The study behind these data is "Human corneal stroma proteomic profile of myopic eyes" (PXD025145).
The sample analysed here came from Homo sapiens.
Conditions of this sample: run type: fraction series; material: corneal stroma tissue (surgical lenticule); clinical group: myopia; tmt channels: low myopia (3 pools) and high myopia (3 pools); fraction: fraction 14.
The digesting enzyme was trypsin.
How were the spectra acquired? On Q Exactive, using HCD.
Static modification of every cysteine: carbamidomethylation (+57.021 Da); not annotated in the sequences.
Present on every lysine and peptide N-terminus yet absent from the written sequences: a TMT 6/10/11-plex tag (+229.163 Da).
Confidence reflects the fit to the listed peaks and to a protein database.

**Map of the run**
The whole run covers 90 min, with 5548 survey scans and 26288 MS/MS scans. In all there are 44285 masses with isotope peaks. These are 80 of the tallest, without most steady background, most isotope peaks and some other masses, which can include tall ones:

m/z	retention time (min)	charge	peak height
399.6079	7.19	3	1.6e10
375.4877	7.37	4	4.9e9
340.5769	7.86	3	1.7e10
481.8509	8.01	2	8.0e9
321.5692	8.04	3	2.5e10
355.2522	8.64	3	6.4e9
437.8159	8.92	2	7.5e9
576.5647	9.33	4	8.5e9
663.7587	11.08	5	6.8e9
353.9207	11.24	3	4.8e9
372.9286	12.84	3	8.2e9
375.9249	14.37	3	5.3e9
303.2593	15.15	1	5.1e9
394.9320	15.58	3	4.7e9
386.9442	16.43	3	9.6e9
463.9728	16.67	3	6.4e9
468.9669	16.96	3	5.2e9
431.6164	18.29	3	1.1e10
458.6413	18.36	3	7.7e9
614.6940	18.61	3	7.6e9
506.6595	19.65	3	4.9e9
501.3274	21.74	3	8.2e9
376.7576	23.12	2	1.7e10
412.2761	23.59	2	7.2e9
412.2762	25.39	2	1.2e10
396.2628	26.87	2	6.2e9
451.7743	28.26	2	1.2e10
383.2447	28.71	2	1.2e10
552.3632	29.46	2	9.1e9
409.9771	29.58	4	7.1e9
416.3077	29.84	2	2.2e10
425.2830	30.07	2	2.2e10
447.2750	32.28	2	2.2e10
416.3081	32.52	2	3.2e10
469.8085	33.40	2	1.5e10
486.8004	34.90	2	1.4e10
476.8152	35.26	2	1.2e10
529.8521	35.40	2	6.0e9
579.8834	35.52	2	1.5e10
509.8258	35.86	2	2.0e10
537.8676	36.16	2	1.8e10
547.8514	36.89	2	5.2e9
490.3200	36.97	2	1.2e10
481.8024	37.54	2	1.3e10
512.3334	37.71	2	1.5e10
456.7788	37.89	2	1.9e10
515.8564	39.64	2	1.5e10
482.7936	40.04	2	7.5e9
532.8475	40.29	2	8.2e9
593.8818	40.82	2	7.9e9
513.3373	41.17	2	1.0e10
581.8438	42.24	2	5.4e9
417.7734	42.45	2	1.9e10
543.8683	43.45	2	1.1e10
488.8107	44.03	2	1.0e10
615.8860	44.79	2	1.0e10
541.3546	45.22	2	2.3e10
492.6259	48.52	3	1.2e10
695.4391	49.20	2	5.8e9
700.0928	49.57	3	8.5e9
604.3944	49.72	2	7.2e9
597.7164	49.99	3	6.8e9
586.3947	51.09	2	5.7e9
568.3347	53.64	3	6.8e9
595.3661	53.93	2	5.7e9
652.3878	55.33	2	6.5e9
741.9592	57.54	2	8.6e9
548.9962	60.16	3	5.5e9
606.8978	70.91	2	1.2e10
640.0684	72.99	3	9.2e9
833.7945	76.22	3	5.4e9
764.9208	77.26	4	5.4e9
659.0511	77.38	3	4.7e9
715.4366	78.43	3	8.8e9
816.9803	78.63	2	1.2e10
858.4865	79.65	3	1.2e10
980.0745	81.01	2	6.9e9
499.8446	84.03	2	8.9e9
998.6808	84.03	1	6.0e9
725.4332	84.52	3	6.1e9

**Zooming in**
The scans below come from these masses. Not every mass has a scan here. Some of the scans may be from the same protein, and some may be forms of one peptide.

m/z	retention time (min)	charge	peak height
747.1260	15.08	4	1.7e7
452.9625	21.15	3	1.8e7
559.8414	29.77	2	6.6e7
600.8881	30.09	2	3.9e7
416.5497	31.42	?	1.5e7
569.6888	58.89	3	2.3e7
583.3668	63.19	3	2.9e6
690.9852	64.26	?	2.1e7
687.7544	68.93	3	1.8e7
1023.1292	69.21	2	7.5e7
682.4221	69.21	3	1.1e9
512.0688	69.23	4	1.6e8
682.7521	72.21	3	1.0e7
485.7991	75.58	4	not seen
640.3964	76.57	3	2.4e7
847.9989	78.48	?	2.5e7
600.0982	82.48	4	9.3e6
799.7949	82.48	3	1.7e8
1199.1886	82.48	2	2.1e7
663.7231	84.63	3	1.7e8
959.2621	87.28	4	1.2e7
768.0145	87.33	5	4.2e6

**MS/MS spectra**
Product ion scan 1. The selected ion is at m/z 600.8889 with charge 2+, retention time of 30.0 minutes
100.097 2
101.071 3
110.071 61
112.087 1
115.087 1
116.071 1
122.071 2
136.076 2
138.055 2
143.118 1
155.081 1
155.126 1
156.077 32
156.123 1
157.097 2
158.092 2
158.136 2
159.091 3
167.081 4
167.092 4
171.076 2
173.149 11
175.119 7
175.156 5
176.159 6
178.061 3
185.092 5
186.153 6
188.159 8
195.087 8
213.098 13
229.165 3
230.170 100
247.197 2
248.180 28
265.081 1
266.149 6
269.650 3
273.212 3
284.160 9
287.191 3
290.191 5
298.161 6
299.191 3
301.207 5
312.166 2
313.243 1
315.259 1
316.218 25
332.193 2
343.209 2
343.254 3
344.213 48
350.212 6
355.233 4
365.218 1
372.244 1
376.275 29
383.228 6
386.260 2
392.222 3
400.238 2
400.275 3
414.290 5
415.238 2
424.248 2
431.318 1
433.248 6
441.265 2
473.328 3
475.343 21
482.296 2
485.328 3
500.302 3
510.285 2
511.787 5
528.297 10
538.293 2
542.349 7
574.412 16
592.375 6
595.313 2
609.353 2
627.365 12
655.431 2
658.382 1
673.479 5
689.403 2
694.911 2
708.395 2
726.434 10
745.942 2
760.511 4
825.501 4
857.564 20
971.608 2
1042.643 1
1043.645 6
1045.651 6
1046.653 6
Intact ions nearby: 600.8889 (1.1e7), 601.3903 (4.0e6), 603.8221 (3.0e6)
Marked peaks: whole tag at 230.170 | PSV-18 internal at 266.149 | PSV internal at 284.160 | a_1 at 316.218 | b_1 at 344.213 | y_5-17^2+ at 372.244 | y_1 at 376.275 | PSVV internal at 383.228 | b_2 at 441.265 | y_2 at 475.343 | PSVVV internal at 482.296 | a_3 at 500.302 | b_3-18 at 510.285 | b_3 at 528.297 | y_3 at 574.412 | precursor-17^2+ at 592.375 | b_4-18 at 609.353 | b_4 at 627.365 | y_4 at 673.479 | b_5 at 726.434 | y_5 at 760.511 | b_6 at 825.501 | y_6 at 857.564
Candidates, best first:
1. NPSVVVK | 0.99

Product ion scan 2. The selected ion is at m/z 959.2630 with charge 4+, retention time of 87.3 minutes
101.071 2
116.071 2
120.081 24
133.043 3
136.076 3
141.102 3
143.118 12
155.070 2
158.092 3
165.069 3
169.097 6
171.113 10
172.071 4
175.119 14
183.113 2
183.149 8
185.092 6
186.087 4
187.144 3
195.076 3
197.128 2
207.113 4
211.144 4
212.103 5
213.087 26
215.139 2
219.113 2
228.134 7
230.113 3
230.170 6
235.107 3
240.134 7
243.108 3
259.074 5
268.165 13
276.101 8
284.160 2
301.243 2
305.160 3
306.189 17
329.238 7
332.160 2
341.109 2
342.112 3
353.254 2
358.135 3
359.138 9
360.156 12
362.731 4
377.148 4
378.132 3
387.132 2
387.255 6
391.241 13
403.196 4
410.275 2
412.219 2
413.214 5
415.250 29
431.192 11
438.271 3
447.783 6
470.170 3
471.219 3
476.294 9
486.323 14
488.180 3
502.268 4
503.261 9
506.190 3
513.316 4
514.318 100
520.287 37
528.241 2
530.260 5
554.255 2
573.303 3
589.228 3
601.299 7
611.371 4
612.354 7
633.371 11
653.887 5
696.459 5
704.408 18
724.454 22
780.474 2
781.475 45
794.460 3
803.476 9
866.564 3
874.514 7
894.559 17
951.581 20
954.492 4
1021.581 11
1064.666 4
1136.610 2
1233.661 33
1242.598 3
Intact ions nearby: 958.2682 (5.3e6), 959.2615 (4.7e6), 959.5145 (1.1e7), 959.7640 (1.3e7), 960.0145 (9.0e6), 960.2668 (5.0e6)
Marked peaks: imm Q at 101.071 | imm F at 120.081 | AV-28 internal at 143.118 | y_1-17 at 158.092 | AV internal at 171.113 | GN internal at 172.071 | y_1 at 175.119 | PI-28 internal at 183.149 | PD-28 internal at 185.092 | NA internal at 186.087 | IT-28 internal at 187.144 | VP internal at 197.128 | SF-28 internal at 207.113 | PI internal at 211.144 | QT-18 internal at 212.103 | PD internal at 213.087 | IT internal at 215.139 | FA internal at 219.113 | GAV internal at 228.134 | QT internal at 230.113 | whole tag at 230.170 | SF internal at 235.107 | GNA internal at 243.108 | AVP internal at 268.165 | M(ox)Q internal at 276.101 | y_2-17 at 305.160 | GNAD internal at 358.135 | M(ox)QT-18 internal at 359.138 | PDF internal at 360.156 | M(ox)QT internal at 377.148 | TEM(ox) internal at 378.132 | a_3 at 387.255 | b_3 at 415.250 | PDFA internal at 431.192 | PIGIG internal at 438.271 | a_4 at 486.323 | y_4-17 at 503.261 | TEM(ox)Q internal at 506.190 | b_4 at 514.318 | y_4 at 520.287 | PDFAV internal at 530.260 | PDFAVA internal at 601.299 | b_5 at 611.371 | y_5 at 633.371 | a_6 at 696.459 | y_6 at 704.408 | b_6 at 724.454 | b_7 at 781.475 | y_7 at 803.476 | a_8 at 866.564 | y_8 at 874.514 | b_8 at 894.559 | b_9 at 951.581 | y_9 at 1021.581 | b_10 at 1064.666 | y_10 at 1136.610 | y_11 at 1233.661
Candidates, best first:
1. GGAVPIGIGIGNADITEM(ox)QTISFIPDFAVAIPTFR | 0.99

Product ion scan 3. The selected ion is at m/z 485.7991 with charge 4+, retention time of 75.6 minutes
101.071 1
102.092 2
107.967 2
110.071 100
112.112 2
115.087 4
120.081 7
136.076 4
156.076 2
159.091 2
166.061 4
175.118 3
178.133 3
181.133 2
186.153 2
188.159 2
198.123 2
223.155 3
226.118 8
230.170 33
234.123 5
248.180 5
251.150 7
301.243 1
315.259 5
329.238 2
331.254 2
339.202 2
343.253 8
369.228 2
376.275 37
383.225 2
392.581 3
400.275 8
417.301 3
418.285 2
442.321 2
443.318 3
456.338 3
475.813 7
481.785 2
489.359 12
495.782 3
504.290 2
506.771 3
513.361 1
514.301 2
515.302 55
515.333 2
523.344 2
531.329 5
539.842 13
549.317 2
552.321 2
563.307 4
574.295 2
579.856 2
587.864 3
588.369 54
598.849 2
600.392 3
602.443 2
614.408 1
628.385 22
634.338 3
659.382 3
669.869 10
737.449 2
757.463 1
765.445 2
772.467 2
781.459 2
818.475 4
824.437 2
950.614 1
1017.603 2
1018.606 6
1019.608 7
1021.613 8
Marked peaks: no ion series assigned
Candidates, best first: unassigned

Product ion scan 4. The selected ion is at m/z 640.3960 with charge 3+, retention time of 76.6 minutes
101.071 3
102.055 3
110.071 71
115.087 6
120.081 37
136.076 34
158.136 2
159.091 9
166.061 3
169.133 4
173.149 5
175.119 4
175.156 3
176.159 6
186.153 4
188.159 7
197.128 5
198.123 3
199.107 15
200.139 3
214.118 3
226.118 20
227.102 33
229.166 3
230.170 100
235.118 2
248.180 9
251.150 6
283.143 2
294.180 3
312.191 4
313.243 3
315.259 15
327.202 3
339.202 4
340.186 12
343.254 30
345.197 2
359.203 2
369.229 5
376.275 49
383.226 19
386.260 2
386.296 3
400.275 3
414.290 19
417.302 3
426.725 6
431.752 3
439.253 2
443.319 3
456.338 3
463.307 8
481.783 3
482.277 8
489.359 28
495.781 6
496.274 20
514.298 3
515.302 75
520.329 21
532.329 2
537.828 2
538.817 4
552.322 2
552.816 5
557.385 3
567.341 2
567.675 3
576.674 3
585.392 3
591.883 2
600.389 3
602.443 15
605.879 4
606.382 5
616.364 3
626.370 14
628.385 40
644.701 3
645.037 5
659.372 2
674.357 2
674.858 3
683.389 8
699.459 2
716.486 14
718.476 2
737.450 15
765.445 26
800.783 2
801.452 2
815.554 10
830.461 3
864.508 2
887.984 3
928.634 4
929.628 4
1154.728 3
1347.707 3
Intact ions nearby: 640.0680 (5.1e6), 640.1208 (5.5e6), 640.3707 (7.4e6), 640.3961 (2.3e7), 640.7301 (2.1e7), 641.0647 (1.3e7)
Marked peaks: imm H at 110.071 | PQ(deam)-28 internal at 199.107 | VN internal at 214.118 | PQ(deam) internal at 227.102 | whole tag at 230.170 | HP internal at 235.118 | LH internal at 251.150 | a_1 at 315.259 | IVN internal at 327.202 | PQ(deam)I internal at 340.186 | b_1 at 343.254 | y_1 at 376.275 | b_5^2+ at 383.226 | b_2 at 400.275 | b_6^2+ at 431.752 | PQ(deam)IV internal at 439.253 | y_2 at 489.359 | b_7^2+ at 496.274 | b_3 at 515.302 | b_8^2+ at 552.816 | a_4 at 600.389 | y_3 at 602.443 | b_4 at 628.385 | b_10^2+ at 659.372 | y_4-17 at 699.459 | y_4 at 716.486 | a_5 at 737.450 | b_5 at 765.445 | y_5 at 815.554 | y_6 at 928.634 | y_8 at 1154.728
Candidates, best first:
1. IGDLHPQ(deam)IVNLLK | 0.95

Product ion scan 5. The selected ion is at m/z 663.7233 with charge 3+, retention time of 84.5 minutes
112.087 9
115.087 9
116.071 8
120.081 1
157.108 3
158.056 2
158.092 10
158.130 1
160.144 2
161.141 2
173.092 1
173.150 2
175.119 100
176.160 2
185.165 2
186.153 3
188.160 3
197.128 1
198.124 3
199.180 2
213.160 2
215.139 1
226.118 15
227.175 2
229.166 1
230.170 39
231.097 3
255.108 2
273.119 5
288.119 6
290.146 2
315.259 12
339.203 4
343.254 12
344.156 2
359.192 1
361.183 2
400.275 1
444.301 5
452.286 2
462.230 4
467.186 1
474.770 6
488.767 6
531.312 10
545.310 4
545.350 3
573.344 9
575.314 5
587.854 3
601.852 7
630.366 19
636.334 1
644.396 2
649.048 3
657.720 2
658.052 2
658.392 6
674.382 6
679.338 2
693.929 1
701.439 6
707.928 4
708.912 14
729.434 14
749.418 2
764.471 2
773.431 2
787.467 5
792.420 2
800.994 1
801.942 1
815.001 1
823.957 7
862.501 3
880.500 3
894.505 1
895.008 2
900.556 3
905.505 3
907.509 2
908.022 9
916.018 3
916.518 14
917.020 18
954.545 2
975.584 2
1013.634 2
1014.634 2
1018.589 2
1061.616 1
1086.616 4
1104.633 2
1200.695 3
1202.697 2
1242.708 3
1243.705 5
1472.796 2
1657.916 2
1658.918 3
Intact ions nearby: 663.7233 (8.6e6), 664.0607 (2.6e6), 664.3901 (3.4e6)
Marked peaks: no ion series assigned
Candidates, best first: not identified

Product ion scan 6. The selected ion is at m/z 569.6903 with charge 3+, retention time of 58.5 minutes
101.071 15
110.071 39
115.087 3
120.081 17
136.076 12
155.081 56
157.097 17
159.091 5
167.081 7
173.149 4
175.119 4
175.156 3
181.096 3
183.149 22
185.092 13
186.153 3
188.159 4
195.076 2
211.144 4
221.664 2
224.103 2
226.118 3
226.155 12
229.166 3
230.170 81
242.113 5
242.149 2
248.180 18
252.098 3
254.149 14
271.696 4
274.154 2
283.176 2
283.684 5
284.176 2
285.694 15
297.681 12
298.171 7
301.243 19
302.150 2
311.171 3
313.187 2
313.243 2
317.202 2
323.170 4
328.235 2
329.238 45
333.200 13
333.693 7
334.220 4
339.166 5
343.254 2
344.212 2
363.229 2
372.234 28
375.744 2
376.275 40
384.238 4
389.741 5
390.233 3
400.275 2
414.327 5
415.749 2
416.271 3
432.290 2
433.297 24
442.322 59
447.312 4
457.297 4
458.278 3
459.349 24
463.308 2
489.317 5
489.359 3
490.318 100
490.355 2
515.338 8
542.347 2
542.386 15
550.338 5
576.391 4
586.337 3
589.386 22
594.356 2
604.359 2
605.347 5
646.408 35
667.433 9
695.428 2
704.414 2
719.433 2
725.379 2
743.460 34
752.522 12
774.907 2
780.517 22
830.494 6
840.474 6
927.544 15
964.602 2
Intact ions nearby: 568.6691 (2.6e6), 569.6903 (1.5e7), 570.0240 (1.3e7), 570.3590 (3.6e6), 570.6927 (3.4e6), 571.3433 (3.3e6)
Marked peaks: imm Q at 101.071 | PG internal at 155.081 | GV internal at 157.097 | PS-18 internal at 167.081 | PL-28 internal at 183.149 | PS internal at 185.092 | PL internal at 211.144 | SPG-18 internal at 224.103 | QP internal at 226.118 | whole tag at 230.170 | SPG internal at 242.113 | LQ internal at 242.149 | PGV internal at 254.149 | a_1 at 301.243 | PGVG internal at 311.171 | b_1 at 329.238 | PSPG internal at 339.166 | y_6^2+ at 372.234 | y_1 at 376.275 | a_2 at 414.327 | y_7^2+ at 415.749 | y_2-17 at 416.271 | y_2 at 433.297 | b_2 at 442.322 | y_3 at 490.318 | a_3 at 542.386 | y_4 at 589.386 | y_5 at 646.408 | b_4 at 667.433 | y_6 at 743.460 | a_5 at 752.522 | b_5 at 780.517 | y_7 at 830.494 | y_8 at 927.544 | b_7 at 964.602
Candidates, best first:
1. VLQPLPSPGVGGK | 0.99

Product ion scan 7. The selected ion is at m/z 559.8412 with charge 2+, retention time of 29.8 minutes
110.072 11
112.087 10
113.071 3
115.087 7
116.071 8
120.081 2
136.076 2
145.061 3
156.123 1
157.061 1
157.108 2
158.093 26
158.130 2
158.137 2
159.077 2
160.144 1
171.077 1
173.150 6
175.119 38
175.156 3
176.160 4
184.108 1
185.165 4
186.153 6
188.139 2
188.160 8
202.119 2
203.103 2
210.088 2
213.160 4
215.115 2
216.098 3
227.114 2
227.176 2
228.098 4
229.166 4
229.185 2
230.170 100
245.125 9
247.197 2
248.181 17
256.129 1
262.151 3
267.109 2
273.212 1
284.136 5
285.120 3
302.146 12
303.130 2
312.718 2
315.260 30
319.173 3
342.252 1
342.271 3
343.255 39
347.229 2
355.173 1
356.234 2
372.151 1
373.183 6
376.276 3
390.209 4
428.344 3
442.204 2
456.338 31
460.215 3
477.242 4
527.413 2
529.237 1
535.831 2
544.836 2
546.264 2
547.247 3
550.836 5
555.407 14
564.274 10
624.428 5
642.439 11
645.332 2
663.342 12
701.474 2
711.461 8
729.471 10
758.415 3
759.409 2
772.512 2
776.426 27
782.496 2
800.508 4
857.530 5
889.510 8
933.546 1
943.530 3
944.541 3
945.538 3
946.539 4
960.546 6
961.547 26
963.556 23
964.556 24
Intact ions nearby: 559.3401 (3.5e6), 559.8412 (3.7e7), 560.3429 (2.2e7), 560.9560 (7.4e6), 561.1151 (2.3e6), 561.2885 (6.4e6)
Marked peaks: imm R-17 at 112.087 | GS internal at 145.061 | y_1-18 at 157.108 | y_1-17 at 158.093 | SA internal at 159.077 | y_1 at 175.119 | LV-28 internal at 185.165 | LV internal at 213.160 | SAG internal at 216.098 | whole tag at 230.170 | y_2-17 at 245.125 | y_2 at 262.151 | y_3-17 at 302.146 | SSAG internal at 303.130 | a_1 at 315.260 | y_3 at 319.173 | b_1 at 343.255 | y_4-17 at 373.183 | y_4 at 390.209 | a_2 at 428.344 | b_2 at 456.338 | y_5-17 at 460.215 | y_5 at 477.242 | a_3 at 527.413 | y_6-18 at 546.264 | y_6-17 at 547.247 | precursor-18^2+ at 550.836 | b_3 at 555.407 | y_6 at 564.274 | b_4-18 at 624.428 | b_4 at 642.439 | y_7-18 at 645.332 | y_7 at 663.342 | a_5 at 701.474 | b_5-18 at 711.461 | b_5 at 729.471 | y_8-18 at 758.415 | a_6 at 772.512 | y_8 at 776.426 | b_6-18 at 782.496 | b_6 at 800.508 | b_7 at 857.530
Candidates, best first:
1. ILVSSAGSR | 0.99

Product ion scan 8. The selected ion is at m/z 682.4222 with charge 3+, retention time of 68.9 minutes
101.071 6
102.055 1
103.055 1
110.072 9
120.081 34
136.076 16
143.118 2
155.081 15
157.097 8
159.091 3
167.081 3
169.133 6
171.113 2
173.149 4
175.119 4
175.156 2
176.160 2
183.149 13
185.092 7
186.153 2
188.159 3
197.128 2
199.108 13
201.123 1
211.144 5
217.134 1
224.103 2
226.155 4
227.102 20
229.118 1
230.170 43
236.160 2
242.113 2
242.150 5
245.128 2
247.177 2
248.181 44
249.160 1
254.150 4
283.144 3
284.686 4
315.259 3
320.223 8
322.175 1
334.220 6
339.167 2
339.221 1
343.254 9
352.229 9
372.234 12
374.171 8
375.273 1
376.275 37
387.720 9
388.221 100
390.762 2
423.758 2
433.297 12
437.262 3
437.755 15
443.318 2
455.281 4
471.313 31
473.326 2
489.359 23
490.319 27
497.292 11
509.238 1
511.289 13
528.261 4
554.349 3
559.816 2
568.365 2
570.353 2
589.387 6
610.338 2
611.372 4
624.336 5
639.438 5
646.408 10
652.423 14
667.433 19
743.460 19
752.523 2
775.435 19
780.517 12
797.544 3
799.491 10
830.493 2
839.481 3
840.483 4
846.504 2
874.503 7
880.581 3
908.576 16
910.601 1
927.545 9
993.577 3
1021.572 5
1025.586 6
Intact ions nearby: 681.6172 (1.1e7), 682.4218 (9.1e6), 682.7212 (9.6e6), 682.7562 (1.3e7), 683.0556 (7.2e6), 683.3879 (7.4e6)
Relative to scan 6, this peptide measures about 338.20 Da heavier. The peaks in common include that scan's y_2, y_3, y_4, y_5, y_6, y_6^2+, y_7 and y_8. Shifted by that mass: that scan's b_1 to 667.433 (b_4 here), b_2 to 780.517 (b_5 here).
Marked peaks: imm Q at 101.071 | SPG-18 internal at 224.103 | whole tag at 230.170 | SPG internal at 242.113 | PGV internal at 254.150 | a_1 at 315.259 | PSPG internal at 339.167 | b_1 at 343.254 | y_6^2+ at 372.234 | y_1 at 376.275 | y_2 at 433.297 | a_2 at 443.318 | b_2 at 471.313 | y_3 at 490.319 | b_3 at 568.365 | y_4 at 589.387 | a_4 at 639.438 | y_5 at 646.408 | b_4 at 667.433 | y_6 at 743.460 | a_5 at 752.523 | b_5 at 780.517 | y_7 at 830.493 | a_6 at 880.581 | b_6 at 908.576 | y_8 at 927.545
Candidates, best first:
1. LQPVLQPLPSPGVGGK | 0.99

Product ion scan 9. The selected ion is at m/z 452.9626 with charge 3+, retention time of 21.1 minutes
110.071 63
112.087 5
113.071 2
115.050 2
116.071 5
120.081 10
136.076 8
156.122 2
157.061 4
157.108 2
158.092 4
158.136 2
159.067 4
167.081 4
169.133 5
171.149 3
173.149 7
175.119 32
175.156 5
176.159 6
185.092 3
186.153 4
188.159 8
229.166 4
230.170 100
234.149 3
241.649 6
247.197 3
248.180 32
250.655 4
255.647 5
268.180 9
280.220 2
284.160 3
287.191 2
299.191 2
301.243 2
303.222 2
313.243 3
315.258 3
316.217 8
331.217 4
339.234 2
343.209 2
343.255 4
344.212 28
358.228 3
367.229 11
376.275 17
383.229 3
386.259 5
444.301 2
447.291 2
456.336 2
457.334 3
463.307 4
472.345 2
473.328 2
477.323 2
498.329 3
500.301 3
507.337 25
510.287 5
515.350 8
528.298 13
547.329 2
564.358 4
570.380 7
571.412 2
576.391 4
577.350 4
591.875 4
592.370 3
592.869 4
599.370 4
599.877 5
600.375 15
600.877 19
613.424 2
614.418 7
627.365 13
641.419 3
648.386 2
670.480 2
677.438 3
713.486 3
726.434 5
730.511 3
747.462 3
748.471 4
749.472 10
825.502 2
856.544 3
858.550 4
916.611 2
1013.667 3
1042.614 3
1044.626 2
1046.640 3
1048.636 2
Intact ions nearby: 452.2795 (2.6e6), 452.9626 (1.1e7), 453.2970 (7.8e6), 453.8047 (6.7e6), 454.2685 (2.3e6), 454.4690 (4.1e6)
Compared with scan 1, this peptide measures about 156.10 Da heavier. Recurring here: scan 1's b_1, b_3, b_4, b_5 and b_6. Moved by the same mass: scan 1's y_3 to 730.511 (y_4 here), y_5 to 916.611 (y_6 here), y_6 to 1013.667 (y_7 here).
Marked peaks: imm R-17 at 112.087 | y_1-18 at 157.108 | y_1-17 at 158.092 | y_1 at 175.119 | whole tag at 230.170 | PSV internal at 284.160 | a_1 at 316.217 | b_1 at 344.212 | PSVV internal at 383.229 | precursor-17^3+ at 447.291 | y_7-18^2+ at 498.329 | a_3 at 500.301 | y_7^2+ at 507.337 | b_3-18 at 510.287 | y_2-17 at 515.350 | b_3 at 528.298 | a_4 at 599.370 | y_3-17 at 614.418 | b_4 at 627.365 | y_4-17 at 713.486 | b_5 at 726.434 | y_4 at 730.511 | b_6 at 825.502 | y_6 at 916.611 | y_7 at 1013.667
Candidates, best first:
1. NPSVVVKR | 0.99

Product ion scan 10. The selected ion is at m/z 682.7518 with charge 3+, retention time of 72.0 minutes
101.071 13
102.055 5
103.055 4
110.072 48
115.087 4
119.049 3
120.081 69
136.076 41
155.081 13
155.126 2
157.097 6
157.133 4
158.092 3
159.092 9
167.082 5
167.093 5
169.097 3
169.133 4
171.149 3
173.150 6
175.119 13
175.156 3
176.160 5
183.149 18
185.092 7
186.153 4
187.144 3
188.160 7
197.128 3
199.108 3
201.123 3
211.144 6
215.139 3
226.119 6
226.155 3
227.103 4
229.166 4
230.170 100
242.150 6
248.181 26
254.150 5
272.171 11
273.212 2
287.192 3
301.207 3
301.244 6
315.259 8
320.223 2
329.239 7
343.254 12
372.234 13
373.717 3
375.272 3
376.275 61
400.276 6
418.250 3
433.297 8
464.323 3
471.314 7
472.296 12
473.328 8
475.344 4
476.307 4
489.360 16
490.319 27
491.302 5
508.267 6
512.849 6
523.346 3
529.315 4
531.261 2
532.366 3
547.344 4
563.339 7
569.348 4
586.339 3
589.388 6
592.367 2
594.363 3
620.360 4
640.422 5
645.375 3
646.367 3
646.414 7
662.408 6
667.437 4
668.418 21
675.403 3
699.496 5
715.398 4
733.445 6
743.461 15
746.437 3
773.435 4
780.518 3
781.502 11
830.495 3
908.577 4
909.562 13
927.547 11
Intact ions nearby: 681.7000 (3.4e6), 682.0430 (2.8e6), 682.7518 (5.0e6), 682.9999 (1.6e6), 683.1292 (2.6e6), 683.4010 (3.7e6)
Against scan 8, this peptide measures about 0.99 Da heavier. Recurring here: scan 8's y_2, y_3, y_4, y_5, y_6, y_6^2+, y_7 and y_8. Moved by the same mass: scan 8's b_2 to 472.296, b_3 to 569.348, b_4 to 668.418, b_5 to 781.502, b_6 to 909.562.
Marked peaks: imm Q at 101.071 | whole tag at 230.170 | PGV internal at 254.150 | a_1 at 315.259 | b_1 at 343.254 | y_6^2+ at 372.234 | y_1 at 376.275 | y_2 at 433.297 | b_2 at 472.296 | y_3 at 490.319 | b_3 at 569.348 | y_4 at 589.388 | a_4 at 640.422 | y_5 at 646.414 | b_4 at 668.418 | y_6 at 743.461 | b_5 at 781.502 | y_7 at 830.495 | b_6 at 909.562 | y_8 at 927.547
Candidates, best first:
1. LQ(deam)PVLQPLPSPGVGGK | 0.98

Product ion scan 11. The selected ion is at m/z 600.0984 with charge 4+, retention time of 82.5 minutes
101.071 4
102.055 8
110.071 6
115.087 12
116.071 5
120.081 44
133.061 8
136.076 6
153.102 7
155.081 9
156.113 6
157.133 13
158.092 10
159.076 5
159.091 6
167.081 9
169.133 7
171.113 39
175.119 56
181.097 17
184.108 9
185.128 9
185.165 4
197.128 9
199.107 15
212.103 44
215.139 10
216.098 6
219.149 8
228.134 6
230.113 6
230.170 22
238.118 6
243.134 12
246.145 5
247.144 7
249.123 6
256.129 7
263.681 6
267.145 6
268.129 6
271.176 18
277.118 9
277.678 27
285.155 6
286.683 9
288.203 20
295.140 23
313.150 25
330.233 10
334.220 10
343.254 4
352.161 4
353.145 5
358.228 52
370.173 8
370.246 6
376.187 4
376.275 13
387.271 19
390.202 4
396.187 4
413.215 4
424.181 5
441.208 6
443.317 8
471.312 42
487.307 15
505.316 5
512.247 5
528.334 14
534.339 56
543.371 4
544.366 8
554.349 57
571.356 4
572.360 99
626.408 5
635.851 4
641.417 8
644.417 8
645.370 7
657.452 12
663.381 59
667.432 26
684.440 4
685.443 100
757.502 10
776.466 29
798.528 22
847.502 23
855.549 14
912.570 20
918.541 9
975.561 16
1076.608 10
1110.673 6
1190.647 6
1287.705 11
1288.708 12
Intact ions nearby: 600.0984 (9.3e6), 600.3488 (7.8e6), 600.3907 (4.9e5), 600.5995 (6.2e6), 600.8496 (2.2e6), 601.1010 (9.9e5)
Marked peaks: imm Q at 101.071 | imm E at 102.055 | imm F at 120.081 | GP internal at 155.081 | AL-28 internal at 157.133 | y_1-17 at 158.092 | TG internal at 159.076 | LG internal at 171.113 | y_1 at 175.119 | PT-18 internal at 181.097 | PN-28 internal at 184.108 | AL internal at 185.128 | LT-18 internal at 197.128 | PT internal at 199.107 | PN internal at 212.103 | LT internal at 215.139 | NT internal at 216.098 | FV-28 internal at 219.149 | LGG internal at 228.134 | TGA internal at 230.113 | whole tag at 230.170 | GPT-18 internal at 238.118 | LE internal at 243.134 | FV internal at 247.144 | EF-28 internal at 249.123 | GPT internal at 256.129 | y_2-17 at 271.176 | EF internal at 277.118 | y_2 at 288.203 | TPN-18 internal at 295.140 | TPN internal at 313.150 | a_1 at 330.233 | b_1 at 358.228 | PNTG internal at 370.173 | y_3-17 at 370.246 | EFV internal at 376.187 | y_3 at 387.271 | LEF internal at 390.202 | PNTGA internal at 441.208 | a_2 at 443.317 | b_2 at 471.312 | PNTGAA internal at 512.247 | y_4 at 534.339 | a_3 at 544.366 | b_3-18 at 554.349 | b_3 at 572.360 | y_5-18 at 645.370 | a_4 at 657.452 | y_5 at 663.381 | b_4-18 at 667.432 | b_4 at 685.443 | y_6 at 776.466 | b_5 at 798.528 | y_7 at 847.502 | b_6 at 855.549 | b_7 at 912.570 | y_8 at 918.541 | y_9 at 975.561 | y_10 at 1076.608 | b_9 at 1110.673 | y_11 at 1190.647 | y_12 at 1287.705 | y_12 iso1 at 1288.708
Candidates, best first:
1. QLTLLGGPTPNTGAALEFVLR | 0.99

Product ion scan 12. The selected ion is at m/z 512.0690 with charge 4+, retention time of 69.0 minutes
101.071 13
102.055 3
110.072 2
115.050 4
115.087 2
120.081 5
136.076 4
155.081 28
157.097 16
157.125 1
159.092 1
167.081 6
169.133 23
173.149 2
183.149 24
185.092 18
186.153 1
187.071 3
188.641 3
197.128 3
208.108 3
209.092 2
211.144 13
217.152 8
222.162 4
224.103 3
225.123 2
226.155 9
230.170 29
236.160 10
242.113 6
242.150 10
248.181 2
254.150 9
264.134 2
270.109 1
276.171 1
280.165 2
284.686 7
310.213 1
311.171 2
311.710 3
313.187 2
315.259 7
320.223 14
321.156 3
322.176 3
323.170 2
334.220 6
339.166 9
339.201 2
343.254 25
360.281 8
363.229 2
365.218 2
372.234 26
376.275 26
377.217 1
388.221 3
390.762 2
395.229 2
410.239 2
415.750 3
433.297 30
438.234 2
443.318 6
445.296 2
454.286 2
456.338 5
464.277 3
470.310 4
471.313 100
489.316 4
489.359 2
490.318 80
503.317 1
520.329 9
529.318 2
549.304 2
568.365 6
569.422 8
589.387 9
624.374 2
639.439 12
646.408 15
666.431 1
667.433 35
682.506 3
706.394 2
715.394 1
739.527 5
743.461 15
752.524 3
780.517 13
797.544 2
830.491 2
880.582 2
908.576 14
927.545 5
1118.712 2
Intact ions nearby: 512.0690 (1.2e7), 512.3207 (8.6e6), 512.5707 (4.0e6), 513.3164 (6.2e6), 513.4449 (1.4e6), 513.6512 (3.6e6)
The same neutral mass as scan 8, at another charge and at about the same time. Shared peaks include that scan's y_2, y_3, y_4, y_5, y_6, y_6^2+, y_7 and y_8.
Marked peaks: imm Q at 101.071 | GG internal at 115.050 | PG internal at 155.081 | GV internal at 157.097 | PS-18 internal at 167.081 | PV-28 internal at 169.133 | PL-28 internal at 183.149 | PS internal at 185.092 | y_1^2+ at 188.641 | PV internal at 197.128 | PL internal at 211.144 | y_2^2+ at 217.152 | SPG-18 internal at 224.103 | whole tag at 230.170 | SPG internal at 242.113 | LQ internal at 242.150 | PGV internal at 254.150 | PVL internal at 310.213 | PGVG internal at 311.171 | a_1 at 315.259 | PSPG internal at 339.166 | LQP internal at 339.201 | b_1 at 343.254 | y_6^2+ at 372.234 | y_1 at 376.275 | PLPS internal at 395.229 | y_7^2+ at 415.750 | y_2 at 433.297 | PSPGV internal at 438.234 | a_2 at 443.318 | b_2-17 at 454.286 | y_8^2+ at 464.277 | b_2 at 471.313 | y_3 at 490.318 | PLPSPG internal at 549.304 | b_3 at 568.365 | y_4 at 589.387 | y_11-18^2+ at 624.374 | a_4 at 639.439 | y_5 at 646.408 | b_4 at 667.433 | y_6 at 743.461 | a_5 at 752.524 | b_5 at 780.517 | y_7 at 830.491 | a_6 at 880.582 | b_6 at 908.576 | y_8 at 927.545 | b_8 at 1118.712
Candidates, best first:
1. LQPVLQPLPSPGVGGK | 0.99

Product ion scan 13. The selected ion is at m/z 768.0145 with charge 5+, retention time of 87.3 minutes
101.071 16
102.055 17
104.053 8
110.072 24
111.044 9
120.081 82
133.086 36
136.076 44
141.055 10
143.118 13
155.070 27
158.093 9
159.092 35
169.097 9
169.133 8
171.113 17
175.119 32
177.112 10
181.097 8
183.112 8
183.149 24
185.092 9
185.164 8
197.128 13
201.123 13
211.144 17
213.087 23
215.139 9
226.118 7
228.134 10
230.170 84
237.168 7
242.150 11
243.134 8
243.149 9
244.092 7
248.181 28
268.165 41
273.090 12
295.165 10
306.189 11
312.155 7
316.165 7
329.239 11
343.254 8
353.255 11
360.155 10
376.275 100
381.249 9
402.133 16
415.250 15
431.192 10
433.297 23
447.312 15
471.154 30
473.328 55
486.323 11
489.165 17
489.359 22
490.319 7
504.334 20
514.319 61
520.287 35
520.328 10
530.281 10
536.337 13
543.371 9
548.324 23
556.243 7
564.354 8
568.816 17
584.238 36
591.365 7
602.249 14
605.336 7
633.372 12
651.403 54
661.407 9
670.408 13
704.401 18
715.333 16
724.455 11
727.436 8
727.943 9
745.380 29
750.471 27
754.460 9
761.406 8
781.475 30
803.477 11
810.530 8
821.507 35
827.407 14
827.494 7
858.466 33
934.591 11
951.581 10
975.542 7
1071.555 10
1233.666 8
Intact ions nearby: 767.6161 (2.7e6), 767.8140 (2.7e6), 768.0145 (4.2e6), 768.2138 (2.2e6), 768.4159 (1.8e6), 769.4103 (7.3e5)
Marked peaks: imm Q at 101.071 | imm E at 102.055 | imm M at 104.053 | imm F at 120.081 | y_1-17 at 158.093 | y_1 at 175.119 | whole tag at 230.170 | b_3 at 415.250 | a_4 at 486.323 | b_4 at 514.319 | y_4 at 520.287 | y_5 at 633.372 | b_6 at 724.455 | b_7 at 781.475 | y_7 at 803.477 | b_9 at 951.581 | y_11 at 1233.666
Candidates, best first:
1. GGAVPIGIGIGNADITEM(ox)QTISFIPDFAVAIPTFR via the M+2 peak | 0.80

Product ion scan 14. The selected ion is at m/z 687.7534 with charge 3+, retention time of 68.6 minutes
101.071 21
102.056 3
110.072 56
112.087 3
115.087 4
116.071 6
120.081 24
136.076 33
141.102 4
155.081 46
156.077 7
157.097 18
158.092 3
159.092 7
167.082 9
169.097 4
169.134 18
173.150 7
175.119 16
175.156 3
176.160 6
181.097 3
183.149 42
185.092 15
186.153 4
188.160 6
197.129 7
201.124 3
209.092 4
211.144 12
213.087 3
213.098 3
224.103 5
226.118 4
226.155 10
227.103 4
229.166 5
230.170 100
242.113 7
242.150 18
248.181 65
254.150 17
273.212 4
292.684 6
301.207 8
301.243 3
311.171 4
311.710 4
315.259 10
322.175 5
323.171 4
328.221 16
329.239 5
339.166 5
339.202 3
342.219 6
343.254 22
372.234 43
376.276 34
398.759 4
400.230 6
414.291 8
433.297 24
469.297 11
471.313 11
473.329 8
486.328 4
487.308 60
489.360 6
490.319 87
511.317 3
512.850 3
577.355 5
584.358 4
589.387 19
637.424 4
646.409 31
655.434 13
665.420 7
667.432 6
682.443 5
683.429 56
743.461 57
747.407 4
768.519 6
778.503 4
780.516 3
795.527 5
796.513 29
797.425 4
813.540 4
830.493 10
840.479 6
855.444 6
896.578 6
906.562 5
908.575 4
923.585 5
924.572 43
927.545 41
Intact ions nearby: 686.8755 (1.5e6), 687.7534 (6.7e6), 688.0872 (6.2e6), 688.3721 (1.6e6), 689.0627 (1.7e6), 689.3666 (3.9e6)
Against scan 12, the neutral mass is about 15.99 Da heavier. The peaks in common include scan 12's y_2, y_3, y_4, y_5, y_6, y_6^2+, y_7 and y_8. Shifted by that mass: that scan's b_3 to 584.358, b_4 to 683.429, b_5 to 796.513, b_6 to 924.572.
Marked peaks: imm Q at 101.071 | SPG-18 internal at 224.103 | whole tag at 230.170 | SPG internal at 242.113 | PGV internal at 254.150 | PGVG internal at 311.171 | a_1 at 315.259 | PSPG internal at 339.166 | LQP internal at 339.202 | b_1 at 343.254 | y_6^2+ at 372.234 | y_1 at 376.276 | y_2 at 433.297 | b_2 at 471.313 | y_3 at 490.319 | b_3 at 584.358 | y_4 at 589.387 | y_5 at 646.409 | a_4 at 655.434 | b_4-18 at 665.420 | b_4 at 683.429 | y_6 at 743.461 | a_5 at 768.519 | b_5-18 at 778.503 | b_5 at 796.513 | y_7 at 830.493 | a_6 at 896.578 | b_6-18 at 906.562 | b_6 at 924.572 | y_8 at 927.545
Candidates, best first:
1. LQP(ox)VLQPLPSPGVGGK | 0.55

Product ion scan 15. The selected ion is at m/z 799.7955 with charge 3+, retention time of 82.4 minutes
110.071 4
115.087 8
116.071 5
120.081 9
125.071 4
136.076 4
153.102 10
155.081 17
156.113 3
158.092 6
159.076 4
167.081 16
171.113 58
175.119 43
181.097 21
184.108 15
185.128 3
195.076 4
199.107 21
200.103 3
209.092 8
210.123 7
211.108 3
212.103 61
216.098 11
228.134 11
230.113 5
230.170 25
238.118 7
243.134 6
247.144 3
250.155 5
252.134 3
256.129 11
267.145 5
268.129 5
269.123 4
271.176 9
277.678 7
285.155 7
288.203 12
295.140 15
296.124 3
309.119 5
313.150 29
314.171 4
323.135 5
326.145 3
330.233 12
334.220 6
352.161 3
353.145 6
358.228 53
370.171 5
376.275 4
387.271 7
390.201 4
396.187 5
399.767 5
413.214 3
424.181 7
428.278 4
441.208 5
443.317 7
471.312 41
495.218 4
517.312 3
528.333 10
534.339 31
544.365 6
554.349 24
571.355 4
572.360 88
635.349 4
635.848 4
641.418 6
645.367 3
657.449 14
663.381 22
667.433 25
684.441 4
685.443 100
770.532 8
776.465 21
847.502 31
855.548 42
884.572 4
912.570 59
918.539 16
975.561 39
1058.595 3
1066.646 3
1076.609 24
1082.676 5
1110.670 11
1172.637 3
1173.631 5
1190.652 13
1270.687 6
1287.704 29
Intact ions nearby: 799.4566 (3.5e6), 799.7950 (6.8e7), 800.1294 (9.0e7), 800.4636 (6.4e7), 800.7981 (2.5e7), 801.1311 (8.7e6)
The same neutral mass as scan 11, at another charge and at about the same time. The peaks in common include scan 11's y_5, y_6, y_7, y_8, y_9, y_10, y_11 and y_12.
Marked peaks: imm F at 120.081 | GP internal at 155.081 | y_1-17 at 158.092 | TG internal at 159.076 | LG internal at 171.113 | y_1 at 175.119 | PT-18 internal at 181.097 | PN-28 internal at 184.108 | AL internal at 185.128 | PT internal at 199.107 | GAA internal at 200.103 | PN internal at 212.103 | NT internal at 216.098 | LGG internal at 228.134 | TGA internal at 230.113 | whole tag at 230.170 | GPT-18 internal at 238.118 | LE internal at 243.134 | FV internal at 247.144 | GPT internal at 256.129 | y_2-17 at 271.176 | y_2 at 288.203 | TPN-18 internal at 295.140 | TPN internal at 313.150 | ALE internal at 314.171 | a_1 at 330.233 | b_1 at 358.228 | PNTG internal at 370.171 | y_3 at 387.271 | LEF internal at 390.201 | PNTGA internal at 441.208 | a_2 at 443.317 | b_2 at 471.312 | y_4-17 at 517.312 | y_4 at 534.339 | a_3 at 544.365 | b_3-18 at 554.349 | b_3 at 572.360 | y_12-18^2+ at 635.349 | y_12-17^2+ at 635.848 | y_5-18 at 645.367 | a_4 at 657.449 | y_5 at 663.381 | b_4-18 at 667.433 | b_4 at 685.443 | y_6 at 776.465 | y_7 at 847.502 | b_6 at 855.548 | a_7 at 884.572 | b_7 at 912.570 | y_8 at 918.539 | y_9 at 975.561 | y_10-18 at 1058.595 | y_10 at 1076.609 | a_9 at 1082.676 | b_9 at 1110.670 | y_11-18 at 1172.637 | y_11-17 at 1173.631 | y_11 at 1190.652 | y_12-17 at 1270.687 | y_12 at 1287.704
Candidates, best first:
1. QLTLLGGPTPNTGAALEFVLR | 0.99

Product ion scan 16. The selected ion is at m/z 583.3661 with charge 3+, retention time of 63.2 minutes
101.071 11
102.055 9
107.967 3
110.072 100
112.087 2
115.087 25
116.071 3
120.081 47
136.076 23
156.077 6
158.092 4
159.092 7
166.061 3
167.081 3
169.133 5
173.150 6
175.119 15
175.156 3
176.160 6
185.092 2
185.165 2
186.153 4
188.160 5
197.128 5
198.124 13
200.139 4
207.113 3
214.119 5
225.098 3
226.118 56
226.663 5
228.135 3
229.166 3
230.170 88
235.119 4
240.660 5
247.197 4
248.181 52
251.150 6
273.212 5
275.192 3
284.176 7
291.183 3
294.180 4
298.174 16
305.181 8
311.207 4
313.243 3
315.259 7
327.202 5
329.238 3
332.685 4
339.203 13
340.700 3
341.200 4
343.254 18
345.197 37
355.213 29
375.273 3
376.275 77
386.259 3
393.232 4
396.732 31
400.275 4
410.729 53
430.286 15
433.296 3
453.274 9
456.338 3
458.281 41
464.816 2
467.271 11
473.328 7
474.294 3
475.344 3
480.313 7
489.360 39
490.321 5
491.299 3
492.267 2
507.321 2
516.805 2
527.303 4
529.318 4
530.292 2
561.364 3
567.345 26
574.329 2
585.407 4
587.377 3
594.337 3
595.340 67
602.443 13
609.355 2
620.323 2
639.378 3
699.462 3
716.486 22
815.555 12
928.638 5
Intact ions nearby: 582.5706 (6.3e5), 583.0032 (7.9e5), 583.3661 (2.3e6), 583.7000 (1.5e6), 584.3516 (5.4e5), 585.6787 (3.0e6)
Against scan 4, the neutral mass is about 171.09 Da lighter. Shared peaks include that scan's y_1, y_2, y_3, y_4, y_5 and y_6. Shifted by that mass, divided by the ion's charge: that scan's b_7^2+ to 410.729 (b_5^2+ here), b_8^2+ to 467.271 (b_6^2+ here).
Marked peaks: imm Q at 101.071 | imm H at 110.072 | PQ-28 internal at 198.124 | NL-28 internal at 200.139 | VN internal at 214.119 | PQ internal at 226.118 | NL internal at 228.135 | whole tag at 230.170 | HP internal at 235.119 | LH internal at 251.150 | b_3^2+ at 298.174 | IVN internal at 327.202 | PQI internal at 339.203 | b_1 at 345.197 | y_1 at 376.275 | b_5^2+ at 410.729 | a_2 at 430.286 | b_2 at 458.281 | b_6^2+ at 467.271 | y_2 at 489.360 | b_7^2+ at 516.805 | a_3 at 567.345 | b_3 at 595.340 | y_3 at 602.443 | y_4-17 at 699.462 | y_4 at 716.486 | y_5 at 815.555 | y_6 at 928.638
Candidates, best first:
1. DLHPQIVNLLK | 0.99

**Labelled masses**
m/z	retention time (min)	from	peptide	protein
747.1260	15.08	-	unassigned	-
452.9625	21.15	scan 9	NPSVVVKR	COL6A3
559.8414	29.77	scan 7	ILVSSAGSR	COL6A3
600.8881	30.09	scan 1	NPSVVVK	COL6A3
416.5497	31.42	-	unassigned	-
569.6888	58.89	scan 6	VLQPLPSPGVGGK	COL6A3
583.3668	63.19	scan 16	DLHPQIVNLLK	COL6A3
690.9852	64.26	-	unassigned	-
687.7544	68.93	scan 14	LQP(ox)VLQPLPSPGVGGK (uncertain)	COL6A3, if the peptide is right
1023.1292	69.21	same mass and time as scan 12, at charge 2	LQPVLQPLPSPGVGGK	COL6A3
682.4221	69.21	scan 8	LQPVLQPLPSPGVGGK	COL6A3
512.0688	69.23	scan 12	LQPVLQPLPSPGVGGK	COL6A3
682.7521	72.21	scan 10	LQ(deam)PVLQPLPSPGVGGK	COL6A3
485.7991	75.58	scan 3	unassigned	-
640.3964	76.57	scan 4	IGDLHPQ(deam)IVNLLK	COL6A3
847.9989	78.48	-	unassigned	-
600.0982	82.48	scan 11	QLTLLGGPTPNTGAALEFVLR	COL6A3
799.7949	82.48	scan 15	QLTLLGGPTPNTGAALEFVLR	COL6A3
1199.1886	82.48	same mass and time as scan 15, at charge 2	QLTLLGGPTPNTGAALEFVLR	COL6A3
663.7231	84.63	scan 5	unassigned	-
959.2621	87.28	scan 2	GGAVPIGIGIGNADITEM(ox)QTISFIPDFAVAIPTFR	COL6A3
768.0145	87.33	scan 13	GGAVPIGIGIGNADITEM(ox)QTISFIPDFAVAIPTFR via the M+2 peak (uncertain)	COL6A3, if the peptide is right

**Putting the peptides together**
- Scans 1, 2, 4, 6, 7, 8, 9, 10, 11, 12, 15 and 16: 9 peptides of Collagen alpha-3(VI) chain (COL6A3, P12111). These scans cover residues 1002-1014, 1097-1117, 1119-1127, 1150-1192 and 1216-1231 of its 3177 residues. Scans 13 and 14 may belong here too.